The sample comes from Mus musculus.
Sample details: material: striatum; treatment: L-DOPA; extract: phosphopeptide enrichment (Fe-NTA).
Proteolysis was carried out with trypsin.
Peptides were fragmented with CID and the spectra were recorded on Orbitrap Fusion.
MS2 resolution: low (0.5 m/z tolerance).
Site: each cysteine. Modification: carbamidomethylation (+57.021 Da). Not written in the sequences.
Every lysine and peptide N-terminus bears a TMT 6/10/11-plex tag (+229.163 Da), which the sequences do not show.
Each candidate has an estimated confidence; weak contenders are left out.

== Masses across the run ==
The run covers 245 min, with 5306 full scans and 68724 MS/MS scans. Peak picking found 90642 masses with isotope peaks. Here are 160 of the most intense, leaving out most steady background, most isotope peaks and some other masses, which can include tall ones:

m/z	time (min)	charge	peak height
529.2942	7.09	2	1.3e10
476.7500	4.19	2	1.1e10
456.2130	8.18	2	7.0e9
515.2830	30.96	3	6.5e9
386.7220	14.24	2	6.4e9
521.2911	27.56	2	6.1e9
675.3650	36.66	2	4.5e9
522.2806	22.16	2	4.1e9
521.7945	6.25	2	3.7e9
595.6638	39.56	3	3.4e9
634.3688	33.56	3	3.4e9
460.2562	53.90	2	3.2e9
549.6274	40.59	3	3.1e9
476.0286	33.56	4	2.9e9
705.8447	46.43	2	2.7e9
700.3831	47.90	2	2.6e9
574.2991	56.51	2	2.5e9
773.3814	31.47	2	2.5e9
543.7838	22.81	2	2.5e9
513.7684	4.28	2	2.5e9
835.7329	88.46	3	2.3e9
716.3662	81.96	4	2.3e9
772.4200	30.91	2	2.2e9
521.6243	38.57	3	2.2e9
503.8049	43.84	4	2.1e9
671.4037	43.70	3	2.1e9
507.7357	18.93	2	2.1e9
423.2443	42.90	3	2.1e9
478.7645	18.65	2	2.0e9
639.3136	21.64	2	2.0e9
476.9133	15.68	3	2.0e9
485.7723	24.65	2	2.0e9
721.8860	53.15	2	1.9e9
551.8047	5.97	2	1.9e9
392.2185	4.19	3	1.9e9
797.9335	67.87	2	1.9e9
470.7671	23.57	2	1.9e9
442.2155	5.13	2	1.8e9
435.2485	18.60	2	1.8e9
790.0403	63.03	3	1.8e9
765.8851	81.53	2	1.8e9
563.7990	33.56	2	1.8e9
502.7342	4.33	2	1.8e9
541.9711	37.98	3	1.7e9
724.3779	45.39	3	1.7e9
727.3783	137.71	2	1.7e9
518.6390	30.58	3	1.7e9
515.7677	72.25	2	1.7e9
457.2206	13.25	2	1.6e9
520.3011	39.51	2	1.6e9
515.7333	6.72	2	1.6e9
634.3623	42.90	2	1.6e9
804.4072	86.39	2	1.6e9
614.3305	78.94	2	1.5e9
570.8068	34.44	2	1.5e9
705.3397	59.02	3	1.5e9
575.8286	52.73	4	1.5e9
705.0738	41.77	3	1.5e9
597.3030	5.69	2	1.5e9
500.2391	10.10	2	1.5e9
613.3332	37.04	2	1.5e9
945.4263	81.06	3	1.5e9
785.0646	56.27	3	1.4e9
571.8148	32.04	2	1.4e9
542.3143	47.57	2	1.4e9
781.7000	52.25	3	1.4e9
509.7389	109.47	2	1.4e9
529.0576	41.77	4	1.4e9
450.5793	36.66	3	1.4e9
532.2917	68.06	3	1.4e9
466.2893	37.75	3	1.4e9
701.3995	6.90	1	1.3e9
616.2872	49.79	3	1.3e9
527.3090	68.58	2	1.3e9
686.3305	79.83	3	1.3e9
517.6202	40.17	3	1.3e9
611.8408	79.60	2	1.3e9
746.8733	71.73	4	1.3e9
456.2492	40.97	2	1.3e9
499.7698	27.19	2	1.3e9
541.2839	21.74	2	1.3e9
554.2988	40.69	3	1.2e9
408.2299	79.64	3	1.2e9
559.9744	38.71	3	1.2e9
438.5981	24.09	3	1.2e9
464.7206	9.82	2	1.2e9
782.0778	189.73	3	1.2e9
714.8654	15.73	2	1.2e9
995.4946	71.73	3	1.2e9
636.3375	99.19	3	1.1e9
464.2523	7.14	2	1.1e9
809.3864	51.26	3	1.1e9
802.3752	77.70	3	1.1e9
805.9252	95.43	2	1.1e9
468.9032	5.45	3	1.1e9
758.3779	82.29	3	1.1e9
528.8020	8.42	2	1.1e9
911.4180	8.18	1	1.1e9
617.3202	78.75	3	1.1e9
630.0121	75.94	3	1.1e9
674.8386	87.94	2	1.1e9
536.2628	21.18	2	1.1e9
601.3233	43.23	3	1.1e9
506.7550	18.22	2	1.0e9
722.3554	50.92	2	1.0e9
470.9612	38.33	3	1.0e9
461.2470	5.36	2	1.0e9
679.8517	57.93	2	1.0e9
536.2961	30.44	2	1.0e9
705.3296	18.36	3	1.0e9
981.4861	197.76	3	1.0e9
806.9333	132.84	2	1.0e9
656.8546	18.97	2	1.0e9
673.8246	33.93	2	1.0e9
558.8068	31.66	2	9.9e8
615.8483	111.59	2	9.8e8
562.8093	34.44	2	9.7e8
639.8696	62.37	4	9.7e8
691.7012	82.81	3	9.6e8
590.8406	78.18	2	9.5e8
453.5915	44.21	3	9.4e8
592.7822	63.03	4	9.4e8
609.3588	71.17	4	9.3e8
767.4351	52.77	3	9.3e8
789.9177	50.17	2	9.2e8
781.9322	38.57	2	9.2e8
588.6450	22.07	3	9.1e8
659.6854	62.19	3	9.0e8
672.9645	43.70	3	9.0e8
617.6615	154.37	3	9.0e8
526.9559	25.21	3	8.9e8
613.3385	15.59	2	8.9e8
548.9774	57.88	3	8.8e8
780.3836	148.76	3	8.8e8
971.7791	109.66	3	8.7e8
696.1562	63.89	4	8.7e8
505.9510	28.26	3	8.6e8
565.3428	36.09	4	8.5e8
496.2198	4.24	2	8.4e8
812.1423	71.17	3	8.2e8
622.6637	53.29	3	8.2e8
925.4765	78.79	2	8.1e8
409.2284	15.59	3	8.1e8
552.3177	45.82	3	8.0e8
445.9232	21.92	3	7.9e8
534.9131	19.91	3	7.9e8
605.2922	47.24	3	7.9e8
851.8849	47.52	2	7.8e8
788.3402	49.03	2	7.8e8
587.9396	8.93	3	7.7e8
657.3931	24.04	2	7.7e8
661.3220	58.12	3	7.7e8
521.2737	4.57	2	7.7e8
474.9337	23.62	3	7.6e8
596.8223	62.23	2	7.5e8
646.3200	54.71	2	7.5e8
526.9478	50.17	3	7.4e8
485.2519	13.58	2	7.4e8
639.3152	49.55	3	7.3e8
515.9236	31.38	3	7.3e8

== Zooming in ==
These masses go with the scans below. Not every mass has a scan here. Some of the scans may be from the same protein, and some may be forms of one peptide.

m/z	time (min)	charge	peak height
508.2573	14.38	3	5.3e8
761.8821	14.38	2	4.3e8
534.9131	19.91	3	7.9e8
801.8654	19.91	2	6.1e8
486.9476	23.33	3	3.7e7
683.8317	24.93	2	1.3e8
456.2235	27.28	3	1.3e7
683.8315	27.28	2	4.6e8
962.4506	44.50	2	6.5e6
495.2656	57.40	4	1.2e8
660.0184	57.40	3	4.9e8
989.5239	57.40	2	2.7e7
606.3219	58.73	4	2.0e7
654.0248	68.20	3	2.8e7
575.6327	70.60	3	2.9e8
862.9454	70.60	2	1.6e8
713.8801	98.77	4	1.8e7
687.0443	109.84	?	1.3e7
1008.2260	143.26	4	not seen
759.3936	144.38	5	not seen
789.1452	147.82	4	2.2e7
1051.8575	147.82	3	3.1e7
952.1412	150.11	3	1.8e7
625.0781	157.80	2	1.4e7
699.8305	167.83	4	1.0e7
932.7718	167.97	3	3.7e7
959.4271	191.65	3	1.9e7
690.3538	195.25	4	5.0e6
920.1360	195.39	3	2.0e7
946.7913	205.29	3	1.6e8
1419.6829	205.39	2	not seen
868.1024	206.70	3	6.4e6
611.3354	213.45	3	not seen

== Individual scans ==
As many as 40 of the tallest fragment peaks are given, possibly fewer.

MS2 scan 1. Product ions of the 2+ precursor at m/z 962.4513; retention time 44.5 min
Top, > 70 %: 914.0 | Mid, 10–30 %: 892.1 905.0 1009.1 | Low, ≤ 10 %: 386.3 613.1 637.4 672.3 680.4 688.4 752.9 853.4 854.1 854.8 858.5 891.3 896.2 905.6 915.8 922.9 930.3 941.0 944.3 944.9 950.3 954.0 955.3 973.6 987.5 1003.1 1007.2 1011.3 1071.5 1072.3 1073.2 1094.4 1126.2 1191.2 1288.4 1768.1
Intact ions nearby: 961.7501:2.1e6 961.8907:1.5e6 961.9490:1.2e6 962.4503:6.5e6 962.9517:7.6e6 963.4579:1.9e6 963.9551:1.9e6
Labelled peaks:
* 386.3 = b2
* 637.4 = y4
* 688.4 = b5
* 853.4 = y6
* 858.5 = b7-H3PO4
* 973.6 = b8-H3PO4
* 1071.5 = b8
Peptide call: GVTSNTS(ph)DSESSSK (prob. 0.60); else GVTSNT(ph)SDSESSSK (prob. 0.20); else GVTS(ph)NTSDSESSSK (prob. 0.05)
Localization is not certain.
From: Disks large homolog 3 (Dlg3, P70175)

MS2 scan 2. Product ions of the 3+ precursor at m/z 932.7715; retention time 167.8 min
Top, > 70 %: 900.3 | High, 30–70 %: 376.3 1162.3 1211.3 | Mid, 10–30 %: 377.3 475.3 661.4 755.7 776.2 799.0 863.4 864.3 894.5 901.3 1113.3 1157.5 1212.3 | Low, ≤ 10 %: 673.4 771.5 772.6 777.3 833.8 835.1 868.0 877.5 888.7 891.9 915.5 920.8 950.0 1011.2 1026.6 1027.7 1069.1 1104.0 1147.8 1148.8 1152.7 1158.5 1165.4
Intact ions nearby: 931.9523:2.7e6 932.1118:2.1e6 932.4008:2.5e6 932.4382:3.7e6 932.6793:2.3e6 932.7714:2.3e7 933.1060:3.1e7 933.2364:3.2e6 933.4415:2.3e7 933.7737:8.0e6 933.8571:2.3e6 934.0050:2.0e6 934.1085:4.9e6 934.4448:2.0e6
Labelled peaks:
* 376.3 = y1
* 377.3 = y1 isotope
* 475.3 = y2
* 661.4 = y3
* 755.7 = b11 2+
* 771.5 = y12-H3PO4 2+ or b5
* 799.0 = b12 2+
* 863.4 = y5
* 900.3 = precursor-H3PO4 3+
* 1011.2 = b16 2+
* 1026.6 = y6
* 1157.5 = b8
* 1158.5 = b8 isotope
* 1162.3 = b19-H3PO4 2+
* 1211.3 = b19 2+
Peptide call: VAELEEEQS(ph)QGSSSYSDWVK (prob. 0.50); else VAELEEEQSQGS(ph)SSYSDWVK (prob. 0.25); else VAELEEEQSQGSS(ph)SYSDWVK (prob. 0.15); else VAELEEEQSQGSSS(ph)YSDWVK (prob. 0.05)
Localization is not certain.
From: Microtubule-associated protein 1A (Map1a, Q9QYR6)

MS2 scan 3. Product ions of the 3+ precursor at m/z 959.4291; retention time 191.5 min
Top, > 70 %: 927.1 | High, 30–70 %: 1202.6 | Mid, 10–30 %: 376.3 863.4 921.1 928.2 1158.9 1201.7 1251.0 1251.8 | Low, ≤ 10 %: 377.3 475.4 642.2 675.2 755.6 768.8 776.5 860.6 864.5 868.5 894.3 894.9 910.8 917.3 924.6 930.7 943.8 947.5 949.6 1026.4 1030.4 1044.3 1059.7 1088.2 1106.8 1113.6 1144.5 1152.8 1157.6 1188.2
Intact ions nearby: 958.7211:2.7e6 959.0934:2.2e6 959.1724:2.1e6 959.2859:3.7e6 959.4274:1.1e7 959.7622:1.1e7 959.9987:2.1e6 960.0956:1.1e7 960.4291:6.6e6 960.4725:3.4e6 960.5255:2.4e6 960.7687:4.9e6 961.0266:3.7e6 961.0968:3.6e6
Labelled peaks:
* 376.3 = y1
* 377.3 = y1 isotope
* 475.4 = y2
* 675.2 = y9-H3PO4 2+
* 776.5 = y4
* 860.6 = y12 2+
* 863.4 = y5
* 864.5 = y5 isotope
* 924.6 = y13 2+
* 927.1 = precursor-H3PO4 3+
* 1059.7 = b17-H3PO4 2+
* 1113.6 = y7
* 1152.8 = b18-H3PO4 2+
* 1157.6 = b8
* 1201.7 = b18 2+
* 1251.0 = b19 2+
Peptide call: VAELEEEQSQGS(ph)S(ph)SYSDWVK (prob. 0.25); else VAELEEEQS(ph)QGSS(ph)SYSDWVK (prob. 0.20); else VAELEEEQS(ph)QGS(ph)SSYSDWVK (prob. 0.20); else VAELEEEQSQGS(ph)SS(ph)YSDWVK (prob. 0.05)
Localization is not certain.
From: Microtubule-associated protein 1A (Map1a, Q9QYR6), if the peptide is right

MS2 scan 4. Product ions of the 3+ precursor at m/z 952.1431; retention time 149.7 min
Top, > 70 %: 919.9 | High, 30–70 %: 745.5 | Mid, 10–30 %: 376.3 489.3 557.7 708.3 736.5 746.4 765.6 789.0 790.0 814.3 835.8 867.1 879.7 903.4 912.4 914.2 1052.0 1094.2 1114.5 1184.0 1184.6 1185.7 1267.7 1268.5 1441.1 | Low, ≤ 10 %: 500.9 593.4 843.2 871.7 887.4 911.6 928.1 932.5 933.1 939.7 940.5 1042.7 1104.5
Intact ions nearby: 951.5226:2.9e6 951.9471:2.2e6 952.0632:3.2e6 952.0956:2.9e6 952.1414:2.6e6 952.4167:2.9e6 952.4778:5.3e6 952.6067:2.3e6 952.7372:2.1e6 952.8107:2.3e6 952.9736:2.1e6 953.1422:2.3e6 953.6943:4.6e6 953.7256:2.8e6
Labelled peaks:
* 376.3 = y1
* 489.3 = y2
* 736.5 = y12-H2O 2+
* 745.5 = y12 2+
* 835.8 = y13 2+
* 871.7 = y14 2+
* 903.4 = y6
* 919.9 = precursor-H3PO4 3+
* 928.1 = y15 2+
* 933.1 = b18 2+
* 1042.7 = b21-H3PO4 2+
* 1184.0 = b23 2+
* 1184.6 = b12
* 1185.7 = b12 isotope
* 1267.7 = b13-H3PO4
* 1268.5 = b13-H3PO4 isotope
Peptide call: AAAASAAEAGIAT(ph)PGTEDSDDALLK (prob. 0.55); else AAAASAAEAGIATPGTEDS(ph)DDALLK (prob. 0.25)
Localization is not certain.
From: 26S proteasome non-ATPase regulatory subunit 4 (Psmd4, O35226)

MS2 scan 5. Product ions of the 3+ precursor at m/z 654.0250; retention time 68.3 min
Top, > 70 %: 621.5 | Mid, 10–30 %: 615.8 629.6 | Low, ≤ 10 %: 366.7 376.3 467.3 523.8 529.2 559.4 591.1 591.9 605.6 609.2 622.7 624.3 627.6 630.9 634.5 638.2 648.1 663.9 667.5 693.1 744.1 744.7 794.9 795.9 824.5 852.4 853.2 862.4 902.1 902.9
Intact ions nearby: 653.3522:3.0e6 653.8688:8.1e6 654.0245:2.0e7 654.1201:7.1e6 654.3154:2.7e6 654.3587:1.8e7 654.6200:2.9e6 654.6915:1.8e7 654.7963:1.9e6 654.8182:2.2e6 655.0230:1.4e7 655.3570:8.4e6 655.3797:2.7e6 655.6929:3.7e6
Labelled peaks:
* 376.3 = y1
* 529.2 = b3-H3PO4
* 615.8 = y7-NH3 2+
* 621.5 = precursor-H3PO4 3+
* 624.3 = y7 2+
* 648.1 = precursor-H2O 3+
* 667.5 = y8 2+
Peptide call: T(ph)ESSEALKAEK (prob. 0.60); else TES(ph)SEALKAEK (prob. 0.30)
Localization is not certain.
From: Microtubule-associated protein 1A (Map1a, Q9QYR6)

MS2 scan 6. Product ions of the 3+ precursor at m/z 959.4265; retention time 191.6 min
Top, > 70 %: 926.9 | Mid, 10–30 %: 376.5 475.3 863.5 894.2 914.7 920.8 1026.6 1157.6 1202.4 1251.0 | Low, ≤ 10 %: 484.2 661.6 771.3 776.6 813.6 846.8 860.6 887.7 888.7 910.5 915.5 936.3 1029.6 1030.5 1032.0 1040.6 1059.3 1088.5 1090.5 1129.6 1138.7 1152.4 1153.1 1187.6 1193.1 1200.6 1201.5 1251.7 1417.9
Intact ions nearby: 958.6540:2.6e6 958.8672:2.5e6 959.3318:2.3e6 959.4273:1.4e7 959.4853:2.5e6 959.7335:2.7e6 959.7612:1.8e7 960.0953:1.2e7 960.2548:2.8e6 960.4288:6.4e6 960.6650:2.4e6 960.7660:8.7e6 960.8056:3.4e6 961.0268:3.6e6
Labelled peaks:
* 376.5 = y1
* 475.3 = y2
* 661.6 = y3
* 771.3 = b5
* 776.6 = y4
* 860.6 = y12 2+
* 863.5 = y5
* 915.5 = y13-H2O 2+
* 926.9 = precursor-H3PO4 3+
* 1026.6 = y6
* 1029.6 = b7
* 1129.6 = a8
* 1152.4 = b18-H3PO4 2+
* 1157.6 = b8
* 1200.6 = y8
* 1201.5 = b18 2+
* 1202.4 = b19-H3PO4 2+
* 1251.0 = b19 2+
Peptide call: VAELEEEQS(ph)QGS(ph)SSYSDWVK (prob. 0.45); else VAELEEEQS(ph)QGSSS(ph)YSDWVK (prob. 0.10); else VAELEEEQSQGS(ph)SS(ph)YSDWVK (prob. 0.10); else VAELEEEQS(ph)QGSS(ph)SYSDWVK (prob. 0.10)
Localization is not certain.
From: Microtubule-associated protein 1A (Map1a, Q9QYR6), if the peptide is right

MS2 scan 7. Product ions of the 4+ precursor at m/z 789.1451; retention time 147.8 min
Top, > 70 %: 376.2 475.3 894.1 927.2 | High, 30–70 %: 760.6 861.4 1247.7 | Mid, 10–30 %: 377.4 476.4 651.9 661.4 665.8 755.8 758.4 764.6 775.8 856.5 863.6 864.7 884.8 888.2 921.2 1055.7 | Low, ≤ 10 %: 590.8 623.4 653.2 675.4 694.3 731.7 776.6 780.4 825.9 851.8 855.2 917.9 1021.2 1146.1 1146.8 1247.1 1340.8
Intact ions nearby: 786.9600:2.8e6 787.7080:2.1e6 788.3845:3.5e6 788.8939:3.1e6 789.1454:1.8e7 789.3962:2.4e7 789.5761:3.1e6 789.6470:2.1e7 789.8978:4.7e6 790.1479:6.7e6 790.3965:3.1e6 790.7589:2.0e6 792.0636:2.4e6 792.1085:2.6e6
Labelled peaks:
* 376.2 = y1
* 377.4 = y1 isotope
* 475.3 = y2
* 476.4 = y2 isotope
* 661.4 = y3
* 764.6 = precursor-H3PO4 4+
* 856.5 = b11-H3PO4 2+
* 863.6 = y5
* 864.7 = y5 isotope
* 884.8 = y13 2+ or b12-H3PO4 2+
* 1021.2 = b14 2+
* 1055.7 = b15-H2O 2+
* 1146.1 = b16 2+
* 1247.1 = b18 2+
* 1340.8 = b20-H3PO4 2+
Peptide call: KVAELEEEQS(ph)QGSSSYSDWVK (prob. 0.35); else KVAELEEEQSQGSS(ph)SYSDWVK (prob. 0.20); else KVAELEEEQSQGSSS(ph)YSDWVK (prob. 0.15); else KVAELEEEQSQGS(ph)SSYSDWVK (prob. 0.15)
Localization is not certain.
From: Microtubule-associated protein 1A (Map1a, Q9QYR6)

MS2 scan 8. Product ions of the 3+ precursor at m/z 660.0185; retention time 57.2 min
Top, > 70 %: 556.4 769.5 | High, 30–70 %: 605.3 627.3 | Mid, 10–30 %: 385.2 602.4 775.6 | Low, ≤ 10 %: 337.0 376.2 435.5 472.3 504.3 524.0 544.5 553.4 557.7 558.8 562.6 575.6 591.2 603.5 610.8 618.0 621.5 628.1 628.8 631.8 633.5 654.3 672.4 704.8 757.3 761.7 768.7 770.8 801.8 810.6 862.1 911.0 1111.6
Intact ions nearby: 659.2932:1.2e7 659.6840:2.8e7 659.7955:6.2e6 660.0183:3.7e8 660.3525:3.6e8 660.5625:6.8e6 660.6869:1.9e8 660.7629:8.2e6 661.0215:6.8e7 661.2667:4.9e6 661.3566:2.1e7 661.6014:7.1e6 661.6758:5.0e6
Labelled peaks:
* 385.2 = y5 2+
* 553.4 = y8-H3PO4 2+
* 556.4 = b8-H3PO4 2+
* 575.6 = y3
* 602.4 = y8 2+
* 605.3 = b8 2+ or b9-H3PO4 2+
* 627.3 = precursor-H3PO4 3+
* 761.7 = y12-H3PO4 2+
* 769.5 = y5
* 775.6 = b5
* 810.6 = y12 2+
* 1111.6 = b8-H3PO4
Peptide call: ELSSEPRT(ph)PPAQK (prob. 0.90); else ELSS(ph)EPRTPPAQK (prob. 0.05)
Localization is not certain.
From: Microtubule-associated protein 1A (Map1a, Q9QYR6)

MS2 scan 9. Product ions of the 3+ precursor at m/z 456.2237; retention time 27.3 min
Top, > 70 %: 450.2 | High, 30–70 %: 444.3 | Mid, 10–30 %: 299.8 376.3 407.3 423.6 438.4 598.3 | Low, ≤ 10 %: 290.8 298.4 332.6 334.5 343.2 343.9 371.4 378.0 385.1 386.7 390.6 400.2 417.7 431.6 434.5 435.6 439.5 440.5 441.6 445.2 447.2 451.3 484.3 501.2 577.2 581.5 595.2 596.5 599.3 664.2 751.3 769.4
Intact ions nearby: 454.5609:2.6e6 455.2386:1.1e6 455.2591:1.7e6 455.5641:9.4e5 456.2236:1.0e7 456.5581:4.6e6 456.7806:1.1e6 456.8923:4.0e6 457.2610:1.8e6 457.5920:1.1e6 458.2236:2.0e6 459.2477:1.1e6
Labelled peaks:
* 299.8 = y5 2+
* 343.2 = y6 2+
* 376.3 = b5-H2O 2+
* 386.7 = y7 2+
* 400.2 = y3
* 423.6 = precursor-H3PO4 3+
* 450.2 = precursor-H2O 3+
* 501.2 = y4
* 595.2 = b3
* 598.3 = y5
* 599.3 = y5 isotope
* 769.4 = b5
Peptide call: S(ph)PTSSPTPQR (prob. 0.90)
From: Dynamin-1 (Dnm1, P39053)

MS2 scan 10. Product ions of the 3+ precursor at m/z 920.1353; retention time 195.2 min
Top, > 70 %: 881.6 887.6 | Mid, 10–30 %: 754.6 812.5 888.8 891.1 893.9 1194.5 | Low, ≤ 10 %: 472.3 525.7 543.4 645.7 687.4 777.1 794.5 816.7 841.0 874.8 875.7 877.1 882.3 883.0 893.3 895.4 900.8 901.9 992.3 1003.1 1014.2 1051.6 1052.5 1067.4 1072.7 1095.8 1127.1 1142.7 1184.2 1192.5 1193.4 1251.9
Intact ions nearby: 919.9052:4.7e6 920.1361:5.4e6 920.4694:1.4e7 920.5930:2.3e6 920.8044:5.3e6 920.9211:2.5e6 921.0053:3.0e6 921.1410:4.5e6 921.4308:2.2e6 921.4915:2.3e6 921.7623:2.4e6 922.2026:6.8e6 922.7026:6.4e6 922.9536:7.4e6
Labelled peaks:
* 472.3 = b2
* 543.4 = b3
* 645.7 = y3
* 754.6 = y10 2+
* 887.6 = precursor-H3PO4 3+
* 1003.1 = y15-H3PO4 2+
* 1251.9 = b9
Peptide call: ELALSS(ph)PEDLTQDFEELKR (prob. 0.60); else ELALS(ph)SPEDLTQDFEELKR (prob. 0.30)
Localization is not certain.
From: Microtubule-associated protein 1A (Map1a, Q9QYR6)

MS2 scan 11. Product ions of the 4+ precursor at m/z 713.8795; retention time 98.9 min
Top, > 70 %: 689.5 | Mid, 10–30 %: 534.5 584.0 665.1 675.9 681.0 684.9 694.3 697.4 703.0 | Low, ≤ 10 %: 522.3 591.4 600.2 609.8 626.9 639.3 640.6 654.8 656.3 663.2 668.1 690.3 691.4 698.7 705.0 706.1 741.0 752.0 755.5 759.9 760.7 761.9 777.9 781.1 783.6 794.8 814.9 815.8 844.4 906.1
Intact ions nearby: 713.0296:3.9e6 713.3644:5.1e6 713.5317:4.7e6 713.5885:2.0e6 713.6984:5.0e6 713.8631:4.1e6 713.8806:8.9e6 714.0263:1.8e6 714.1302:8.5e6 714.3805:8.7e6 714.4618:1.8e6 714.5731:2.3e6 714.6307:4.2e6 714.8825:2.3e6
Labelled peaks:
* 522.3 = y4
* 534.5 = b5 2+
* 584.0 = b6 2+ or y10 2+
* 626.9 = b8-H3PO4 2+
* 675.9 = b8 2+ or b9-H3PO4 2+
* 689.5 = precursor-H3PO4 4+
* 694.3 = y13-H2O 2+
* 703.0 = y14-H3PO4 2+
* 752.0 = y14 2+
Peptide call: AKS(ph)ELVLAPAPAPAATHS(ph)PLHR (prob. 0.80); else AKS(ph)ELVLAPAPAPAAT(ph)HSPLHR (prob. 0.10)
Localization is not certain.
From: Sphingosine kinase 2 (Sphk2, Q9JIA7)

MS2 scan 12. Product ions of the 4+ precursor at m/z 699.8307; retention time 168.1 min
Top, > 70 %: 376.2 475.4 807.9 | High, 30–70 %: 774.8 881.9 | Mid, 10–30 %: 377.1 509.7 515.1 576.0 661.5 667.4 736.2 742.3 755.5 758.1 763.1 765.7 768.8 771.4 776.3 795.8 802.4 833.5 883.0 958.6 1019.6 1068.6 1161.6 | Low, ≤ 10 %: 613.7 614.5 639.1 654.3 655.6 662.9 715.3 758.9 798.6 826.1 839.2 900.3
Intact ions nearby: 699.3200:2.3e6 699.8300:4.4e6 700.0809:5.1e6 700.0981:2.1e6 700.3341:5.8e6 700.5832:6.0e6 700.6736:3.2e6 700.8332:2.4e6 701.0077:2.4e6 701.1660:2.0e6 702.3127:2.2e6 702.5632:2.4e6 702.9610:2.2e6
Labelled peaks:
* 376.2 = y1
* 377.1 = y1 isotope
* 475.4 = y2
* 661.5 = y3
* 715.3 = b11 2+
* 771.4 = b5
* 776.3 = y4
* 802.4 = b13 2+
* 900.3 = b6 or y14-H3PO4 2+
* 1019.6 = b17-H3PO4 2+
* 1068.6 = b17 2+
* 1161.6 = b18 2+
Peptide call: VAELEEEQSQGSSSYS(ph)DWVK (prob. 0.30); else VAELEEEQSQGSSS(ph)YSDWVK (prob. 0.30); else VAELEEEQSQGSSSY(ph)SDWVK (prob. 0.15); else VAELEEEQS(ph)QGSSSYSDWVK (prob. 0.10)
Localization is not certain.
From: Microtubule-associated protein 1A (Map1a, Q9QYR6), if the peptide is right

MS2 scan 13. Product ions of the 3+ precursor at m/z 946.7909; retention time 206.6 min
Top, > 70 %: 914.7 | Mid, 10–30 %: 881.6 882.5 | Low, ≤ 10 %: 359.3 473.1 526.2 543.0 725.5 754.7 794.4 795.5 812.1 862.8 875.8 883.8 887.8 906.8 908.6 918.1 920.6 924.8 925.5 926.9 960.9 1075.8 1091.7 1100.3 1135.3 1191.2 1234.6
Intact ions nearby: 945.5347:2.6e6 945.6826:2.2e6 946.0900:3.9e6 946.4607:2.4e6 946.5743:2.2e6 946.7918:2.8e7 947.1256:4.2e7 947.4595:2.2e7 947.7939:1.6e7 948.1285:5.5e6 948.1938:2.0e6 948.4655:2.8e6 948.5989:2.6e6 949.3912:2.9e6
Labelled peaks:
* 725.5 = b5-H3PO4
* 754.7 = y10 2+
* 924.8 = y13 2+
Peptide call: ELALS(ph)S(ph)PEDLTQDFEELKR (prob. 0.75); else ELALSS(ph)PEDLT(ph)QDFEELKR (prob. 0.10)
Localization is not certain.
From: Microtubule-associated protein 1A (Map1a, Q9QYR6)

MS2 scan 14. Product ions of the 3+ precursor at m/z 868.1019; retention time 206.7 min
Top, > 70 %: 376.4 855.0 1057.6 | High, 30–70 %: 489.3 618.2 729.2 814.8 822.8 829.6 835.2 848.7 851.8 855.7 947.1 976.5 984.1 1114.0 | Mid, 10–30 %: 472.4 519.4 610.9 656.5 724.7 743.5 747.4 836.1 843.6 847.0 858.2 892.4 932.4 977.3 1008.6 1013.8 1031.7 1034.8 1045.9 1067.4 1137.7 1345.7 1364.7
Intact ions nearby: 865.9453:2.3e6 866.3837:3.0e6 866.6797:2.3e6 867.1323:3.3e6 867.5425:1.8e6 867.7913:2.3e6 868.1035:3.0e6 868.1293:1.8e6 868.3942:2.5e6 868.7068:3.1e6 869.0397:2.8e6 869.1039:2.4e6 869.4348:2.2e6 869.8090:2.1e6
Labelled peaks:
* 376.4 = y1
* 472.4 = b2 or y2-NH3
* 489.3 = y2
* 618.2 = y3
* 656.5 = b4
* 743.5 = b5
* 747.4 = y4
* 835.2 = precursor-H3PO4 3+
* 847.0 = y12 2+
* 855.0 = b13 2+
* 892.4 = b6-H2O
* 984.1 = b15-H2O 2+
* 1008.6 = b16-H3PO4 2+
* 1057.6 = b16 2+
* 1114.0 = b17 2+
* 1137.7 = y7
* 1364.7 = b10
Peptide call: ELALSS(ph)PEDLTQDFEELK (prob. 0.90); else ELALS(ph)SPEDLTQDFEELK (prob. 0.05)
Localization is not certain.
From: Microtubule-associated protein 1A (Map1a, Q9QYR6)

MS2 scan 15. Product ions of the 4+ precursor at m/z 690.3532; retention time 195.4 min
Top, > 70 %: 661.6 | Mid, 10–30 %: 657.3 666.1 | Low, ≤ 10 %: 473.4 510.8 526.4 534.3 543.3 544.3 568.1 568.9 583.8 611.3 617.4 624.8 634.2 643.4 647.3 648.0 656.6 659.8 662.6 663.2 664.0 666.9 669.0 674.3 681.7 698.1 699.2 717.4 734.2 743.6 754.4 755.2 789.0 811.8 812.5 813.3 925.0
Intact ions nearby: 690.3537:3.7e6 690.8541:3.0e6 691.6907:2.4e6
Labelled peaks:
* 617.4 = b9-H2O 2+ or y13 3+
* 656.6 = b4
* 666.1 = precursor-H3PO4 4+
* 698.1 = y9 2+
* 811.8 = y11 2+
* 812.5 = b6-H3PO4
Peptide call: ELALSS(ph)PEDLTQDFEELKR (prob. 0.90); else ELALS(ph)SPEDLTQDFEELKR (prob. 0.05)
Localization is not certain.
From: Microtubule-associated protein 1A (Map1a, Q9QYR6)

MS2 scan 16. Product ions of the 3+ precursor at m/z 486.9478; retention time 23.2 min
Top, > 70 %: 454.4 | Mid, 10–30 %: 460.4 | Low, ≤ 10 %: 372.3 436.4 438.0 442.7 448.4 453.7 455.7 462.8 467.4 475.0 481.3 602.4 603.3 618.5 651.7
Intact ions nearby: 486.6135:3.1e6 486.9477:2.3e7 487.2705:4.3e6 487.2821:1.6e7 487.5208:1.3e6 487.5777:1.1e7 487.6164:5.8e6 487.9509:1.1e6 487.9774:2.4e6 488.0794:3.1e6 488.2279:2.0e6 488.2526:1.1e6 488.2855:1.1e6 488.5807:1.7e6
Labelled peaks: none
Peptide call: unassigned

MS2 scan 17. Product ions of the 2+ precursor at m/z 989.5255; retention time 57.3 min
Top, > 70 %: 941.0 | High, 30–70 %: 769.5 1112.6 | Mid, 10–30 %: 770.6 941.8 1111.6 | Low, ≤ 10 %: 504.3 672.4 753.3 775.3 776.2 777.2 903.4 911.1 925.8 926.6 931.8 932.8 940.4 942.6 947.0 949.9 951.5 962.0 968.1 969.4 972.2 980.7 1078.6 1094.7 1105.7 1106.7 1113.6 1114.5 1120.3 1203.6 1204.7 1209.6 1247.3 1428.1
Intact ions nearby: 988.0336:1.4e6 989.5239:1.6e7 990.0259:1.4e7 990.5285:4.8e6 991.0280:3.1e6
Labelled peaks:
* 504.3 = y2
* 769.5 = y5
* 775.3 = b5
* 941.0 = precursor-H3PO4 2+
* 980.7 = precursor-H2O 2+
* 1105.7 = y8-H3PO4
* 1106.7 = y7
* 1111.6 = b8-H3PO4
* 1203.6 = y8
* 1209.6 = b8
Peptide call: ELSSEPRT(ph)PPAQK (prob. 0.98)
From: Microtubule-associated protein 1A (Map1a, Q9QYR6)

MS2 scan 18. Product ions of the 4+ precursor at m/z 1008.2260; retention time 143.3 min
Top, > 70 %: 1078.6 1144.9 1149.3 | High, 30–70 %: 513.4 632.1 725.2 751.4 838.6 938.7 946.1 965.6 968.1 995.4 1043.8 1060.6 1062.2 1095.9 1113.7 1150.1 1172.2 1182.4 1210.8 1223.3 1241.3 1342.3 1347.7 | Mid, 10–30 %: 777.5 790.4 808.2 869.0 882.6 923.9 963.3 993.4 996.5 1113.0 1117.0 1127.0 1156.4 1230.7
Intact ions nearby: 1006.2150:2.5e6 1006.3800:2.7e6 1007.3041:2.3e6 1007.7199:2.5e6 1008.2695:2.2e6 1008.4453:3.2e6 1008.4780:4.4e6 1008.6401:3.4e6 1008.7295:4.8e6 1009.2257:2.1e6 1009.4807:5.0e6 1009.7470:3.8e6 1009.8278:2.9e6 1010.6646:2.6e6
Labelled peaks:
* 513.4 = b3
* 777.5 = y5
* 808.2 = b14 2+
* 938.7 = y16 2+
* 1095.9 = y19 2+
* 1113.7 = b20 2+
* 1144.9 = y20 2+
* 1342.3 = y24 2+
* 1347.7 = b11
Peptide call: DPAPPS(ph)PTSTSPAVQPGEEAQGDDLSPDSLSEQGK (prob. 0.30); else DPAPPSPTSTS(ph)PAVQPGEEAQGDDLSPDSLSEQGK (prob. 0.15); else DPAPPSPTS(ph)TSPAVQPGEEAQGDDLSPDSLSEQGK (prob. 0.05)
Localization is not certain.
From: MICAL-like protein 1 (Micall1, Q8BGT6), if the peptide is right

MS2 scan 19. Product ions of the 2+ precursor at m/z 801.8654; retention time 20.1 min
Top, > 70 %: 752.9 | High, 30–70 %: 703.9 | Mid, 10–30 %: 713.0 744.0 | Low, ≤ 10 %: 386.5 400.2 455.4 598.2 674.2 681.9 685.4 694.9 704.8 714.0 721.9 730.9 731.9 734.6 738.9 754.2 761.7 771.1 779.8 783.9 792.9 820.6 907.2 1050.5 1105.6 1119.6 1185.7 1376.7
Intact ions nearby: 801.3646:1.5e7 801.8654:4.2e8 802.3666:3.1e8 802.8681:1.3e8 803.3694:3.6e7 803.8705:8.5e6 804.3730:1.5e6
Labelled peaks:
* 400.2 = y3
* 455.4 = b2-H3PO4
* 598.2 = y5
* 734.6 = b4-NH3
* 752.9 = precursor-H3PO4 2+
* 754.2 = y7-H3PO4
* 792.9 = precursor-H2O 2+
* 1105.6 = b8-H3PO4
* 1119.6 = y10-H3PO4
Peptide call: RS(ph)PTS(ph)SPTPQR (prob. 0.65); else RS(ph)PTSS(ph)PTPQR (prob. 0.20); else RS(ph)PT(ph)SSPTPQR (prob. 0.15)
Localization is not certain.
From: Dynamin-1 (Dnm1, P39053)

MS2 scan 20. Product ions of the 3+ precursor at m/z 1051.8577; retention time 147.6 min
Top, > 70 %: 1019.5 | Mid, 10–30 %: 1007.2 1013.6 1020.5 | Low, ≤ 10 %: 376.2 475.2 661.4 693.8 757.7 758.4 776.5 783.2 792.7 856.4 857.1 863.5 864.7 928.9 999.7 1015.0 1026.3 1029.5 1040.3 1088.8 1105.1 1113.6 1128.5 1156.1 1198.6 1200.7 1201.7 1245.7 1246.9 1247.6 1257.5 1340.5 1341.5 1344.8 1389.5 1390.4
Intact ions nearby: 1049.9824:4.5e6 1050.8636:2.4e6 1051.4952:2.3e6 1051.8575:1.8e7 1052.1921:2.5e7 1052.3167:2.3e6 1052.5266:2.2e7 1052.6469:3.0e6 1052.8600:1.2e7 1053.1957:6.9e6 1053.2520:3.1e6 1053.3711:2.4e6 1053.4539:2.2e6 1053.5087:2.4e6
Labelled peaks:
* 376.2 = y1
* 475.2 = y2
* 661.4 = y3
* 776.5 = y4
* 792.7 = b10-H3PO4 2+
* 856.4 = b11-H3PO4 2+
* 863.5 = y5
* 999.7 = b5
* 1013.6 = y15 2+
* 1019.5 = precursor-H3PO4 3+
* 1113.6 = y7
* 1128.5 = b6
* 1200.7 = y8
* 1201.7 = y8 isotope
* 1344.8 = y10
Peptide call: KVAELEEEQS(ph)QGSSSYSDWVK (prob. 0.95)
From: Microtubule-associated protein 1A (Map1a, Q9QYR6)

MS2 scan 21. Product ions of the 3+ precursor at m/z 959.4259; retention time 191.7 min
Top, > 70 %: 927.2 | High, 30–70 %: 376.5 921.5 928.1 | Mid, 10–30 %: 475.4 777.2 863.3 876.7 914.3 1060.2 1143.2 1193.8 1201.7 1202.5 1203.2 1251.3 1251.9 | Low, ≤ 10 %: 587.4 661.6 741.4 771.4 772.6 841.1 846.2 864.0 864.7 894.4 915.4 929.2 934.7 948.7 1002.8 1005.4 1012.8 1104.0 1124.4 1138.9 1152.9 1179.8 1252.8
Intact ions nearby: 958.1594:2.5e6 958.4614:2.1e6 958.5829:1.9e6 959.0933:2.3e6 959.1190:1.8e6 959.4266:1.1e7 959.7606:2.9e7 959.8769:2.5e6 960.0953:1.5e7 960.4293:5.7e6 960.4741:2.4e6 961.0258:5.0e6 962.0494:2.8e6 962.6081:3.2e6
Labelled peaks:
* 376.5 = y1
* 475.4 = y2
* 661.6 = y3
* 771.4 = b5
* 772.6 = b5 isotope
* 777.2 = y11 2+
* 863.3 = y5
* 876.7 = b14-H3PO4 2+
* 927.2 = precursor-H3PO4 3+
* 1201.7 = b18 2+
* 1202.5 = b19-H3PO4 2+
* 1251.3 = b19 2+
Peptide call: VAELEEEQS(ph)QGSS(ph)SYSDWVK (prob. 0.10); else VAELEEEQS(ph)QGSSS(ph)YSDWVK (prob. 0.10); else VAELEEEQSQGSS(ph)S(ph)YSDWVK (prob. 0.10); else VAELEEEQSQGS(ph)S(ph)SYSDWVK (prob. 0.10)
Localization is not certain.
From: Microtubule-associated protein 1A (Map1a, Q9QYR6), if the peptide is right

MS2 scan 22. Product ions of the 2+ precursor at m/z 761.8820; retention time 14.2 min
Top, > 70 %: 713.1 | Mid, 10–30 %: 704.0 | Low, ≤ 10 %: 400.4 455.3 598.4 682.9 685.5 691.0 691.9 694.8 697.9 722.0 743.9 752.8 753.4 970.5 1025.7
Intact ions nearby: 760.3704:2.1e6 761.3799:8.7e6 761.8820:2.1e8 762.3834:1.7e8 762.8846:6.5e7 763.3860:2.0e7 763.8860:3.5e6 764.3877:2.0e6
Labelled peaks:
* 400.4 = y3
* 455.3 = b2-H3PO4
* 713.1 = precursor-H3PO4 2+
* 752.8 = precursor-H2O 2+
* 970.5 = y9
* 1025.7 = b8-H3PO4
Peptide call: RS(ph)PTSSPTPQR (prob. 0.85)
From: Dynamin-1 (Dnm1, P39053)

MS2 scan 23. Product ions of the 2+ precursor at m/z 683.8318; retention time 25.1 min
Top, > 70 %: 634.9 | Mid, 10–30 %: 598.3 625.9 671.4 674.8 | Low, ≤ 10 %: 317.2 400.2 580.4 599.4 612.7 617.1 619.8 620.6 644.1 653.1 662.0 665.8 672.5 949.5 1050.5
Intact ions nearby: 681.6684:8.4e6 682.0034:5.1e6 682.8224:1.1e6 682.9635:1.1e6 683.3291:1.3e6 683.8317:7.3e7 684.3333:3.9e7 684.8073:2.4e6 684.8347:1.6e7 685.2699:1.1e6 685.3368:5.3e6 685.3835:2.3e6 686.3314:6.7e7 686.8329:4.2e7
Labelled peaks:
* 317.2 = b1
* 400.2 = y3
* 598.3 = y5
* 599.4 = y5 isotope
* 634.9 = precursor-H3PO4 2+
* 671.4 = b5-H3PO4
* 672.5 = b5-H3PO4 isotope
* 674.8 = precursor-H2O 2+
* 949.5 = b7-H2O
Peptide call: SPTSS(ph)PTPQR (prob. 0.70); else SPTS(ph)SPTPQR (prob. 0.10); else SPT(ph)SSPTPQR (prob. 0.05)
Localization is not certain.
From: Dynamin-1 (Dnm1, P39053)

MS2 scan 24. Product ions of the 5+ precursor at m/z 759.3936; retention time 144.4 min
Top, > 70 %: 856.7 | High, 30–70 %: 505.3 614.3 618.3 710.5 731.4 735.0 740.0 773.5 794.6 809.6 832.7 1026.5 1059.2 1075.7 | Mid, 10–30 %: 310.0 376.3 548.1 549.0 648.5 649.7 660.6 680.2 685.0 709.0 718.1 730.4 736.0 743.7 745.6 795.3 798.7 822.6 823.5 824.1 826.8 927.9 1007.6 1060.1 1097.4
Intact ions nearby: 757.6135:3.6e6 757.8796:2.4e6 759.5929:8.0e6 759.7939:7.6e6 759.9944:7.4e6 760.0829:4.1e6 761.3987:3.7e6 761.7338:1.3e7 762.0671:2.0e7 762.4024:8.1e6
Labelled peaks:
* 310.0 = y3 2+
* 376.3 = y1
* 505.3 = y2
* 618.3 = y3
* 740.0 = precursor-H3PO4 5+
* 773.5 = b5
* 798.7 = b13 2+
* 822.6 = y10 2+
* 832.7 = y5
* 856.7 = y18 3+
* 927.9 = b15 2+
* 1007.6 = y22 3+
* 1059.2 = b24 3+
* 1075.7 = b17 2+
Peptide call: EAELTPENIAAAREES(ph)EPEVKEDVIEK (prob. 0.80); else EAELT(ph)PENIAAAREESEPEVKEDVIEK (prob. 0.10)
Localization is not certain.
From: Microtubule-associated protein 1A (Map1a, Q9QYR6)

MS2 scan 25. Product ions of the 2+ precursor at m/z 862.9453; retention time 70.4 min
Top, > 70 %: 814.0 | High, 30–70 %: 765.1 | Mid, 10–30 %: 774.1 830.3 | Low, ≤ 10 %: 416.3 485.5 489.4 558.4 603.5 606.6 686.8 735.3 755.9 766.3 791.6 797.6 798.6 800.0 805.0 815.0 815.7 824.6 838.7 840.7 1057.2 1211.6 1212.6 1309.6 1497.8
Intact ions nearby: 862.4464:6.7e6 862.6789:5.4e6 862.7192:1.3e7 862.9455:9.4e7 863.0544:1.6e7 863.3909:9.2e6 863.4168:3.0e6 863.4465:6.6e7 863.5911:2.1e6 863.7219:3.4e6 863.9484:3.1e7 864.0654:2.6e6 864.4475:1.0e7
Labelled peaks:
* 416.3 = b2
* 485.5 = b3-H3PO4
* 489.4 = y2
* 558.4 = y3-H3PO4
* 814.0 = precursor-H3PO4 2+
* 1211.6 = y6-H3PO4
* 1212.6 = y6-H3PO4 isotope
* 1309.6 = y6
Peptide call: ADS(ph)KES(ph)LK (prob. 0.99)
From: Microtubule-associated protein 1A (Map1a, Q9QYR6)

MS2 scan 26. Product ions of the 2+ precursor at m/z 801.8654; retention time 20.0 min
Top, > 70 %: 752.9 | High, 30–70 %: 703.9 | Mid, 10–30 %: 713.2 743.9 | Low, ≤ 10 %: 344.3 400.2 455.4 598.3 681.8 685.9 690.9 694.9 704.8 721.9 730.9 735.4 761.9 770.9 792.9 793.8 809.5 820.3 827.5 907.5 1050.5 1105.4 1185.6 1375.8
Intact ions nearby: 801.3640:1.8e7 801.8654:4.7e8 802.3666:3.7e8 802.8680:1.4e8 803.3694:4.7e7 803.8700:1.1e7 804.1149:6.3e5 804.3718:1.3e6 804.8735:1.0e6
Labelled peaks:
* 400.2 = y3
* 455.4 = b2-H3PO4
* 598.3 = y5
* 752.9 = precursor-H3PO4 2+
* 792.9 = precursor-H2O 2+
* 820.3 = b5-H3PO4
* 907.5 = b6-H3PO4
* 1105.4 = b8-H3PO4
Peptide call: RS(ph)PTS(ph)SPTPQR (prob. 0.35); else RS(ph)PTSS(ph)PTPQR (prob. 0.35); else RS(ph)PT(ph)SSPTPQR (prob. 0.15); else RS(ph)PTSSPT(ph)PQR (prob. 0.05)
Localization is not certain.
From: Dynamin-1 (Dnm1, P39053)

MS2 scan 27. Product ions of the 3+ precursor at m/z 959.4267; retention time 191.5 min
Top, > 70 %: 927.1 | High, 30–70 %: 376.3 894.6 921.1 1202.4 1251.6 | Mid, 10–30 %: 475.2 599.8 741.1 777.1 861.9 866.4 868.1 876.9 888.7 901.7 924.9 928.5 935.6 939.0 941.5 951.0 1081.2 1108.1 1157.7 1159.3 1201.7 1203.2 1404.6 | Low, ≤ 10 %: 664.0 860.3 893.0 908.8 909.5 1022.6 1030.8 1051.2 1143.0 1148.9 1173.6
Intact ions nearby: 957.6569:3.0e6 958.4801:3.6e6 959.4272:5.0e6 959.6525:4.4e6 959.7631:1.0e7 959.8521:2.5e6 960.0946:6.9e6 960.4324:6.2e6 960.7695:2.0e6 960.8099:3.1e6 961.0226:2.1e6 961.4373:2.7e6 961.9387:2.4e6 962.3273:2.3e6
Labelled peaks:
* 376.3 = y1
* 475.2 = y2
* 860.3 = y12 2+
* 876.9 = b14-H3PO4 2+
* 927.1 = precursor-H3PO4 3+
* 1051.2 = b16 2+
* 1157.7 = b8
* 1201.7 = b18 2+
* 1202.4 = b19-H3PO4 2+
Peptide call: VAELEEEQSQGSS(ph)S(ph)YSDWVK (prob. 0.10); else VAELEEEQSQGS(ph)SS(ph)YSDWVK (prob. 0.05); else VAELEEEQS(ph)QGSSS(ph)YSDWVK (prob. 0.05); else VAELEEEQSQGS(ph)S(ph)SYSDWVK (prob. 0.05)
Localization is not certain.
From: Microtubule-associated protein 1A (Map1a, Q9QYR6), if the peptide is right

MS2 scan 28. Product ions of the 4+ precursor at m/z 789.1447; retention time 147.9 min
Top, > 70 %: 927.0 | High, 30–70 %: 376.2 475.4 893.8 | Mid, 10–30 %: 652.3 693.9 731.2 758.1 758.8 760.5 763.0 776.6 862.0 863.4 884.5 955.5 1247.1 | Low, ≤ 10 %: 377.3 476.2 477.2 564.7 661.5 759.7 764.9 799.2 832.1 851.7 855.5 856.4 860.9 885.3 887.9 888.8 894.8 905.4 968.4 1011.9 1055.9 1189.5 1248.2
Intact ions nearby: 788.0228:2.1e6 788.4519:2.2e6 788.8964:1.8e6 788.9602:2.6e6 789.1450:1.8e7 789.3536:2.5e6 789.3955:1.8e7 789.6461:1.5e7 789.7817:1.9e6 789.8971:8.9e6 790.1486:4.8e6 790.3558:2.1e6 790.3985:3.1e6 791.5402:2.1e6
Labelled peaks:
* 376.2 = y1
* 377.3 = y1 isotope
* 475.4 = y2
* 476.2 = y2 isotope
* 661.5 = y3
* 693.9 = b8 2+
* 758.1 = b9 2+
* 776.6 = y4
* 863.4 = y5
* 884.5 = y13 2+
* 905.4 = b11 2+
* 968.4 = b13-H2O 2+
* 1011.9 = b14-H2O 2+
* 1189.5 = b17 2+
* 1247.1 = b18 2+
Peptide call: KVAELEEEQS(ph)QGSSSYSDWVK (prob. 0.45); else KVAELEEEQSQGSSS(ph)YSDWVK (prob. 0.20); else KVAELEEEQSQGSS(ph)SYSDWVK (prob. 0.20); else KVAELEEEQSQGS(ph)SSYSDWVK (prob. 0.15)
Localization is not certain.
From: Microtubule-associated protein 1A (Map1a, Q9QYR6)

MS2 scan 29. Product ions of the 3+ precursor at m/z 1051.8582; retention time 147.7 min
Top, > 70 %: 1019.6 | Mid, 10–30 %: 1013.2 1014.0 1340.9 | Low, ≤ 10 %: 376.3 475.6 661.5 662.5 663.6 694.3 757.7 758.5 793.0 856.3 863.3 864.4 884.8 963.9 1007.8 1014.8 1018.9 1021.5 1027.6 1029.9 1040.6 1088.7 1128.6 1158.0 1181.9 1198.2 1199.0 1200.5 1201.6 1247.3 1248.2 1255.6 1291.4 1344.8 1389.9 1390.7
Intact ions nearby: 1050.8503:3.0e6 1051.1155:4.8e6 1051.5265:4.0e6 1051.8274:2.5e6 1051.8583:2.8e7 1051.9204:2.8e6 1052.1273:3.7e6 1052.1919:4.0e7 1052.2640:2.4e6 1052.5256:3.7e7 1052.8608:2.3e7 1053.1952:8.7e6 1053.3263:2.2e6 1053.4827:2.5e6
The same precursor as scan 20 and at about the same time. Shared peaks include scan 20's b6, y1, y2, y3, y8 and y10.
Labelled peaks:
* 376.3 = y1
* 475.6 = y2
* 661.5 = y3
* 662.5 = y3 isotope
* 694.3 = b8 2+
* 757.7 = b3
* 1019.6 = precursor-H3PO4 3+
* 1128.6 = b6
* 1198.2 = b18-H3PO4 2+
* 1200.5 = y8
* 1201.6 = y8 isotope
* 1247.3 = b18 2+
* 1291.4 = b19-H3PO4 2+
* 1344.8 = y10
* 1389.9 = b20 2+
Peptide call: KVAELEEEQS(ph)QGSSSYSDWVK (prob. 0.75); else KVAELEEEQSQGS(ph)SSYSDWVK (prob. 0.15)
Localization is not certain.
From: Microtubule-associated protein 1A (Map1a, Q9QYR6)

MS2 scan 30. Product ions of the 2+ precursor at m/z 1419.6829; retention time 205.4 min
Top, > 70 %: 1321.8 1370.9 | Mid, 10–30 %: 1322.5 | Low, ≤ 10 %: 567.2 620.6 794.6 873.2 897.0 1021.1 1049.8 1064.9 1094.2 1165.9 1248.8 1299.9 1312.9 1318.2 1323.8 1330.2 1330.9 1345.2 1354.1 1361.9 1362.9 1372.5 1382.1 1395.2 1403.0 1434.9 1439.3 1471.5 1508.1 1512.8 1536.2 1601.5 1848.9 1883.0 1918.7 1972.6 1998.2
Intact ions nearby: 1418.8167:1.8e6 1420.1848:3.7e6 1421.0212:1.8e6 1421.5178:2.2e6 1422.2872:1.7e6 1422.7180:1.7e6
Labelled peaks:
* 1370.9 = precursor-H3PO4 2+
* 1848.9 = y13
* 1918.7 = b14-NH3
Peptide call: ELALS(ph)S(ph)PEDLTQDFEELKR (prob. 0.60)
From: Microtubule-associated protein 1A (Map1a, Q9QYR6), if the peptide is right

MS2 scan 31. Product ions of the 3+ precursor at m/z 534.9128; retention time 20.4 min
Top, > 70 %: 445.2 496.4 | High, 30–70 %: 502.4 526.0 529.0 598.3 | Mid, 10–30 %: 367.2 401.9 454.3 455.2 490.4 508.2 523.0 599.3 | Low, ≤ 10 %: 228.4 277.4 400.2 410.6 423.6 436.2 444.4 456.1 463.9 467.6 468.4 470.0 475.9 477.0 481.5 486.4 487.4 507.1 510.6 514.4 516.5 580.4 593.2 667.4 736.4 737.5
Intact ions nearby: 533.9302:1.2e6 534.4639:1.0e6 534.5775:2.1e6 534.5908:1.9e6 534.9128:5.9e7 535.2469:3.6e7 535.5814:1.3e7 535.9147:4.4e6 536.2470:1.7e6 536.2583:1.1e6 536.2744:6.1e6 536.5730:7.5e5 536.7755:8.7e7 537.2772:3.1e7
Labelled peaks:
* 228.4 = b2-H3PO4 2+
* 400.2 = y3
* 454.3 = b6-H3PO4 2+
* 455.2 = b2-H3PO4
* 456.1 = b2-H3PO4 isotope
* 502.4 = precursor-H3PO4 3+
* 526.0 = y9 2+
* 529.0 = precursor-H2O 3+
* 598.3 = y5
* 599.3 = y5 isotope
* 667.4 = y6-H3PO4
Peptide call: RS(ph)PTSS(ph)PTPQR (prob. 0.45); else RS(ph)PT(ph)SSPTPQR (prob. 0.25); else RS(ph)PTS(ph)SPTPQR (prob. 0.15); else RSPTS(ph)S(ph)PTPQR (prob. 0.10)
Localization is not certain.
From: Dynamin-1 (Dnm1, P39053)

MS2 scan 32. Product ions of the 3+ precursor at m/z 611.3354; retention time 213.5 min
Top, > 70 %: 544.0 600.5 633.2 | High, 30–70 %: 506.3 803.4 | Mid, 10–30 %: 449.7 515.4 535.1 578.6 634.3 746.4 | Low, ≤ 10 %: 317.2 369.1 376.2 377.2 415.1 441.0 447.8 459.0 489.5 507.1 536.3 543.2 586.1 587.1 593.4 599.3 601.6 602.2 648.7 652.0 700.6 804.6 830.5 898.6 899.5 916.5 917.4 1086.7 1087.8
Labelled peaks:
* 317.2 = y5 2+
* 369.1 = y3
* 506.3 = b7-H2O 2+
* 515.4 = b7 2+
* 535.1 = b8-H2O 2+
* 544.0 = b8 2+
* 578.6 = precursor-H3PO4 3+
* 600.5 = b9 2+
* 633.2 = y5
* 634.3 = y5 isotope
* 700.6 = b4
* 746.4 = y6
* 803.4 = y7
* 898.6 = b6-H2O
* 1086.7 = b8
* 1087.8 = b8 isotope
Peptide call: IPFLESLGLPS(ph)PPR (prob. 0.99)
From: Anion exchange protein (Slc4a4, E9Q8N8)

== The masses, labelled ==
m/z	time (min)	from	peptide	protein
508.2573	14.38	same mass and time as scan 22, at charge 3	RS(ph)PTSSPTPQR	Dnm1
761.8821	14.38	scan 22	RS(ph)PTSSPTPQR	Dnm1
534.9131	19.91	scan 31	RS(ph)PTSS(ph)PTPQR (site uncertain)	Dnm1
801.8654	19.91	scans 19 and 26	RS(ph)PTS(ph)SPTPQR (site uncertain)	Dnm1
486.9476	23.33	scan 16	unknown	-
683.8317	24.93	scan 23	SPTSS(ph)PTPQR (site uncertain)	Dnm1
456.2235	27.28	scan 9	S(ph)PTSSPTPQR	Dnm1
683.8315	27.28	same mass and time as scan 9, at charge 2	S(ph)PTSSPTPQR	Dnm1
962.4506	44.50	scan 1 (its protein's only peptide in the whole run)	GVTSNTS(ph)DSESSSK (site uncertain)	Dlg3 (rests on one peptide)
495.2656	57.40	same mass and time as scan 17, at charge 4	ELSSEPRT(ph)PPAQK	Map1a
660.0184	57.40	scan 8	ELSSEPRT(ph)PPAQK (site uncertain)	Map1a
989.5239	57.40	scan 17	ELSSEPRT(ph)PPAQK	Map1a
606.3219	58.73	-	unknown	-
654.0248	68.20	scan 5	T(ph)ESSEALKAEK (site uncertain)	Map1a
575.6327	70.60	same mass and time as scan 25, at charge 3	ADS(ph)KES(ph)LK	Map1a
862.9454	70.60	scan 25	ADS(ph)KES(ph)LK	Map1a
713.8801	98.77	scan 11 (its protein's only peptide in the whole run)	AKS(ph)ELVLAPAPAPAATHS(ph)PLHR (site uncertain)	Sphk2 (rests on one peptide)
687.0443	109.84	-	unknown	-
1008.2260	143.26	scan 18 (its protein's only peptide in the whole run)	DPAPPS(ph)PTSTSPAVQPGEEAQGDDLSPDSLSEQGK (only a guess)	Micall1, if the peptide is right (rests on one peptide)
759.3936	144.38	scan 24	EAELTPENIAAAREES(ph)EPEVKEDVIEK (site uncertain)	Map1a
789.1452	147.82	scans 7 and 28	KVAELEEEQS(ph)QGSSSYSDWVK (site uncertain)	Map1a
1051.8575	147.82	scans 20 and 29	KVAELEEEQS(ph)QGSSSYSDWVK	Map1a
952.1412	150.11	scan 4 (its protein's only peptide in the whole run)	AAAASAAEAGIAT(ph)PGTEDSDDALLK (site uncertain)	Psmd4 (rests on one peptide)
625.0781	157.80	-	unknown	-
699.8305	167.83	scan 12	VAELEEEQSQGSSSYS(ph)DWVK (only a guess)	Map1a, if the peptide is right
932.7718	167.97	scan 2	VAELEEEQS(ph)QGSSSYSDWVK (site uncertain)	Map1a
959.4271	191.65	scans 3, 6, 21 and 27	VAELEEEQS(ph)QGS(ph)SSYSDWVK (only a guess)	Map1a, if the peptide is right
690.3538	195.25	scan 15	ELALSS(ph)PEDLTQDFEELKR (site uncertain)	Map1a
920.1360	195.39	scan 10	ELALSS(ph)PEDLTQDFEELKR (site uncertain)	Map1a
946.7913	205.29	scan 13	ELALS(ph)S(ph)PEDLTQDFEELKR (site uncertain)	Map1a
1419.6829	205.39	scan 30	ELALS(ph)S(ph)PEDLTQDFEELKR (uncertain)	Map1a, if the peptide is right
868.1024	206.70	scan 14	ELALSS(ph)PEDLTQDFEELK (site uncertain)	Map1a
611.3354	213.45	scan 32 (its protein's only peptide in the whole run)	IPFLESLGLPS(ph)PPR	Slc4a4 (rests on one peptide)

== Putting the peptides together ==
- Scans 2, 5, 7, 8, 10, 13, 14, 15, 17, 20, 24, 25, 28 and 29: 8 peptides of Microtubule-associated protein 1A (Map1a, Q9QYR6). These scans cover residues 105-125, 317-324, 382-392, 497-509, 522-540 and 629-655 of its 2776 residues. Scans 3, 6, 12, 21, 27 and 30 may belong here too.
- Scans 9, 19, 22, 23, 26 and 31: 2 peptides of Dynamin-1 (Dnm1, P39053). These scans cover residues 773-783 of its 867 residues.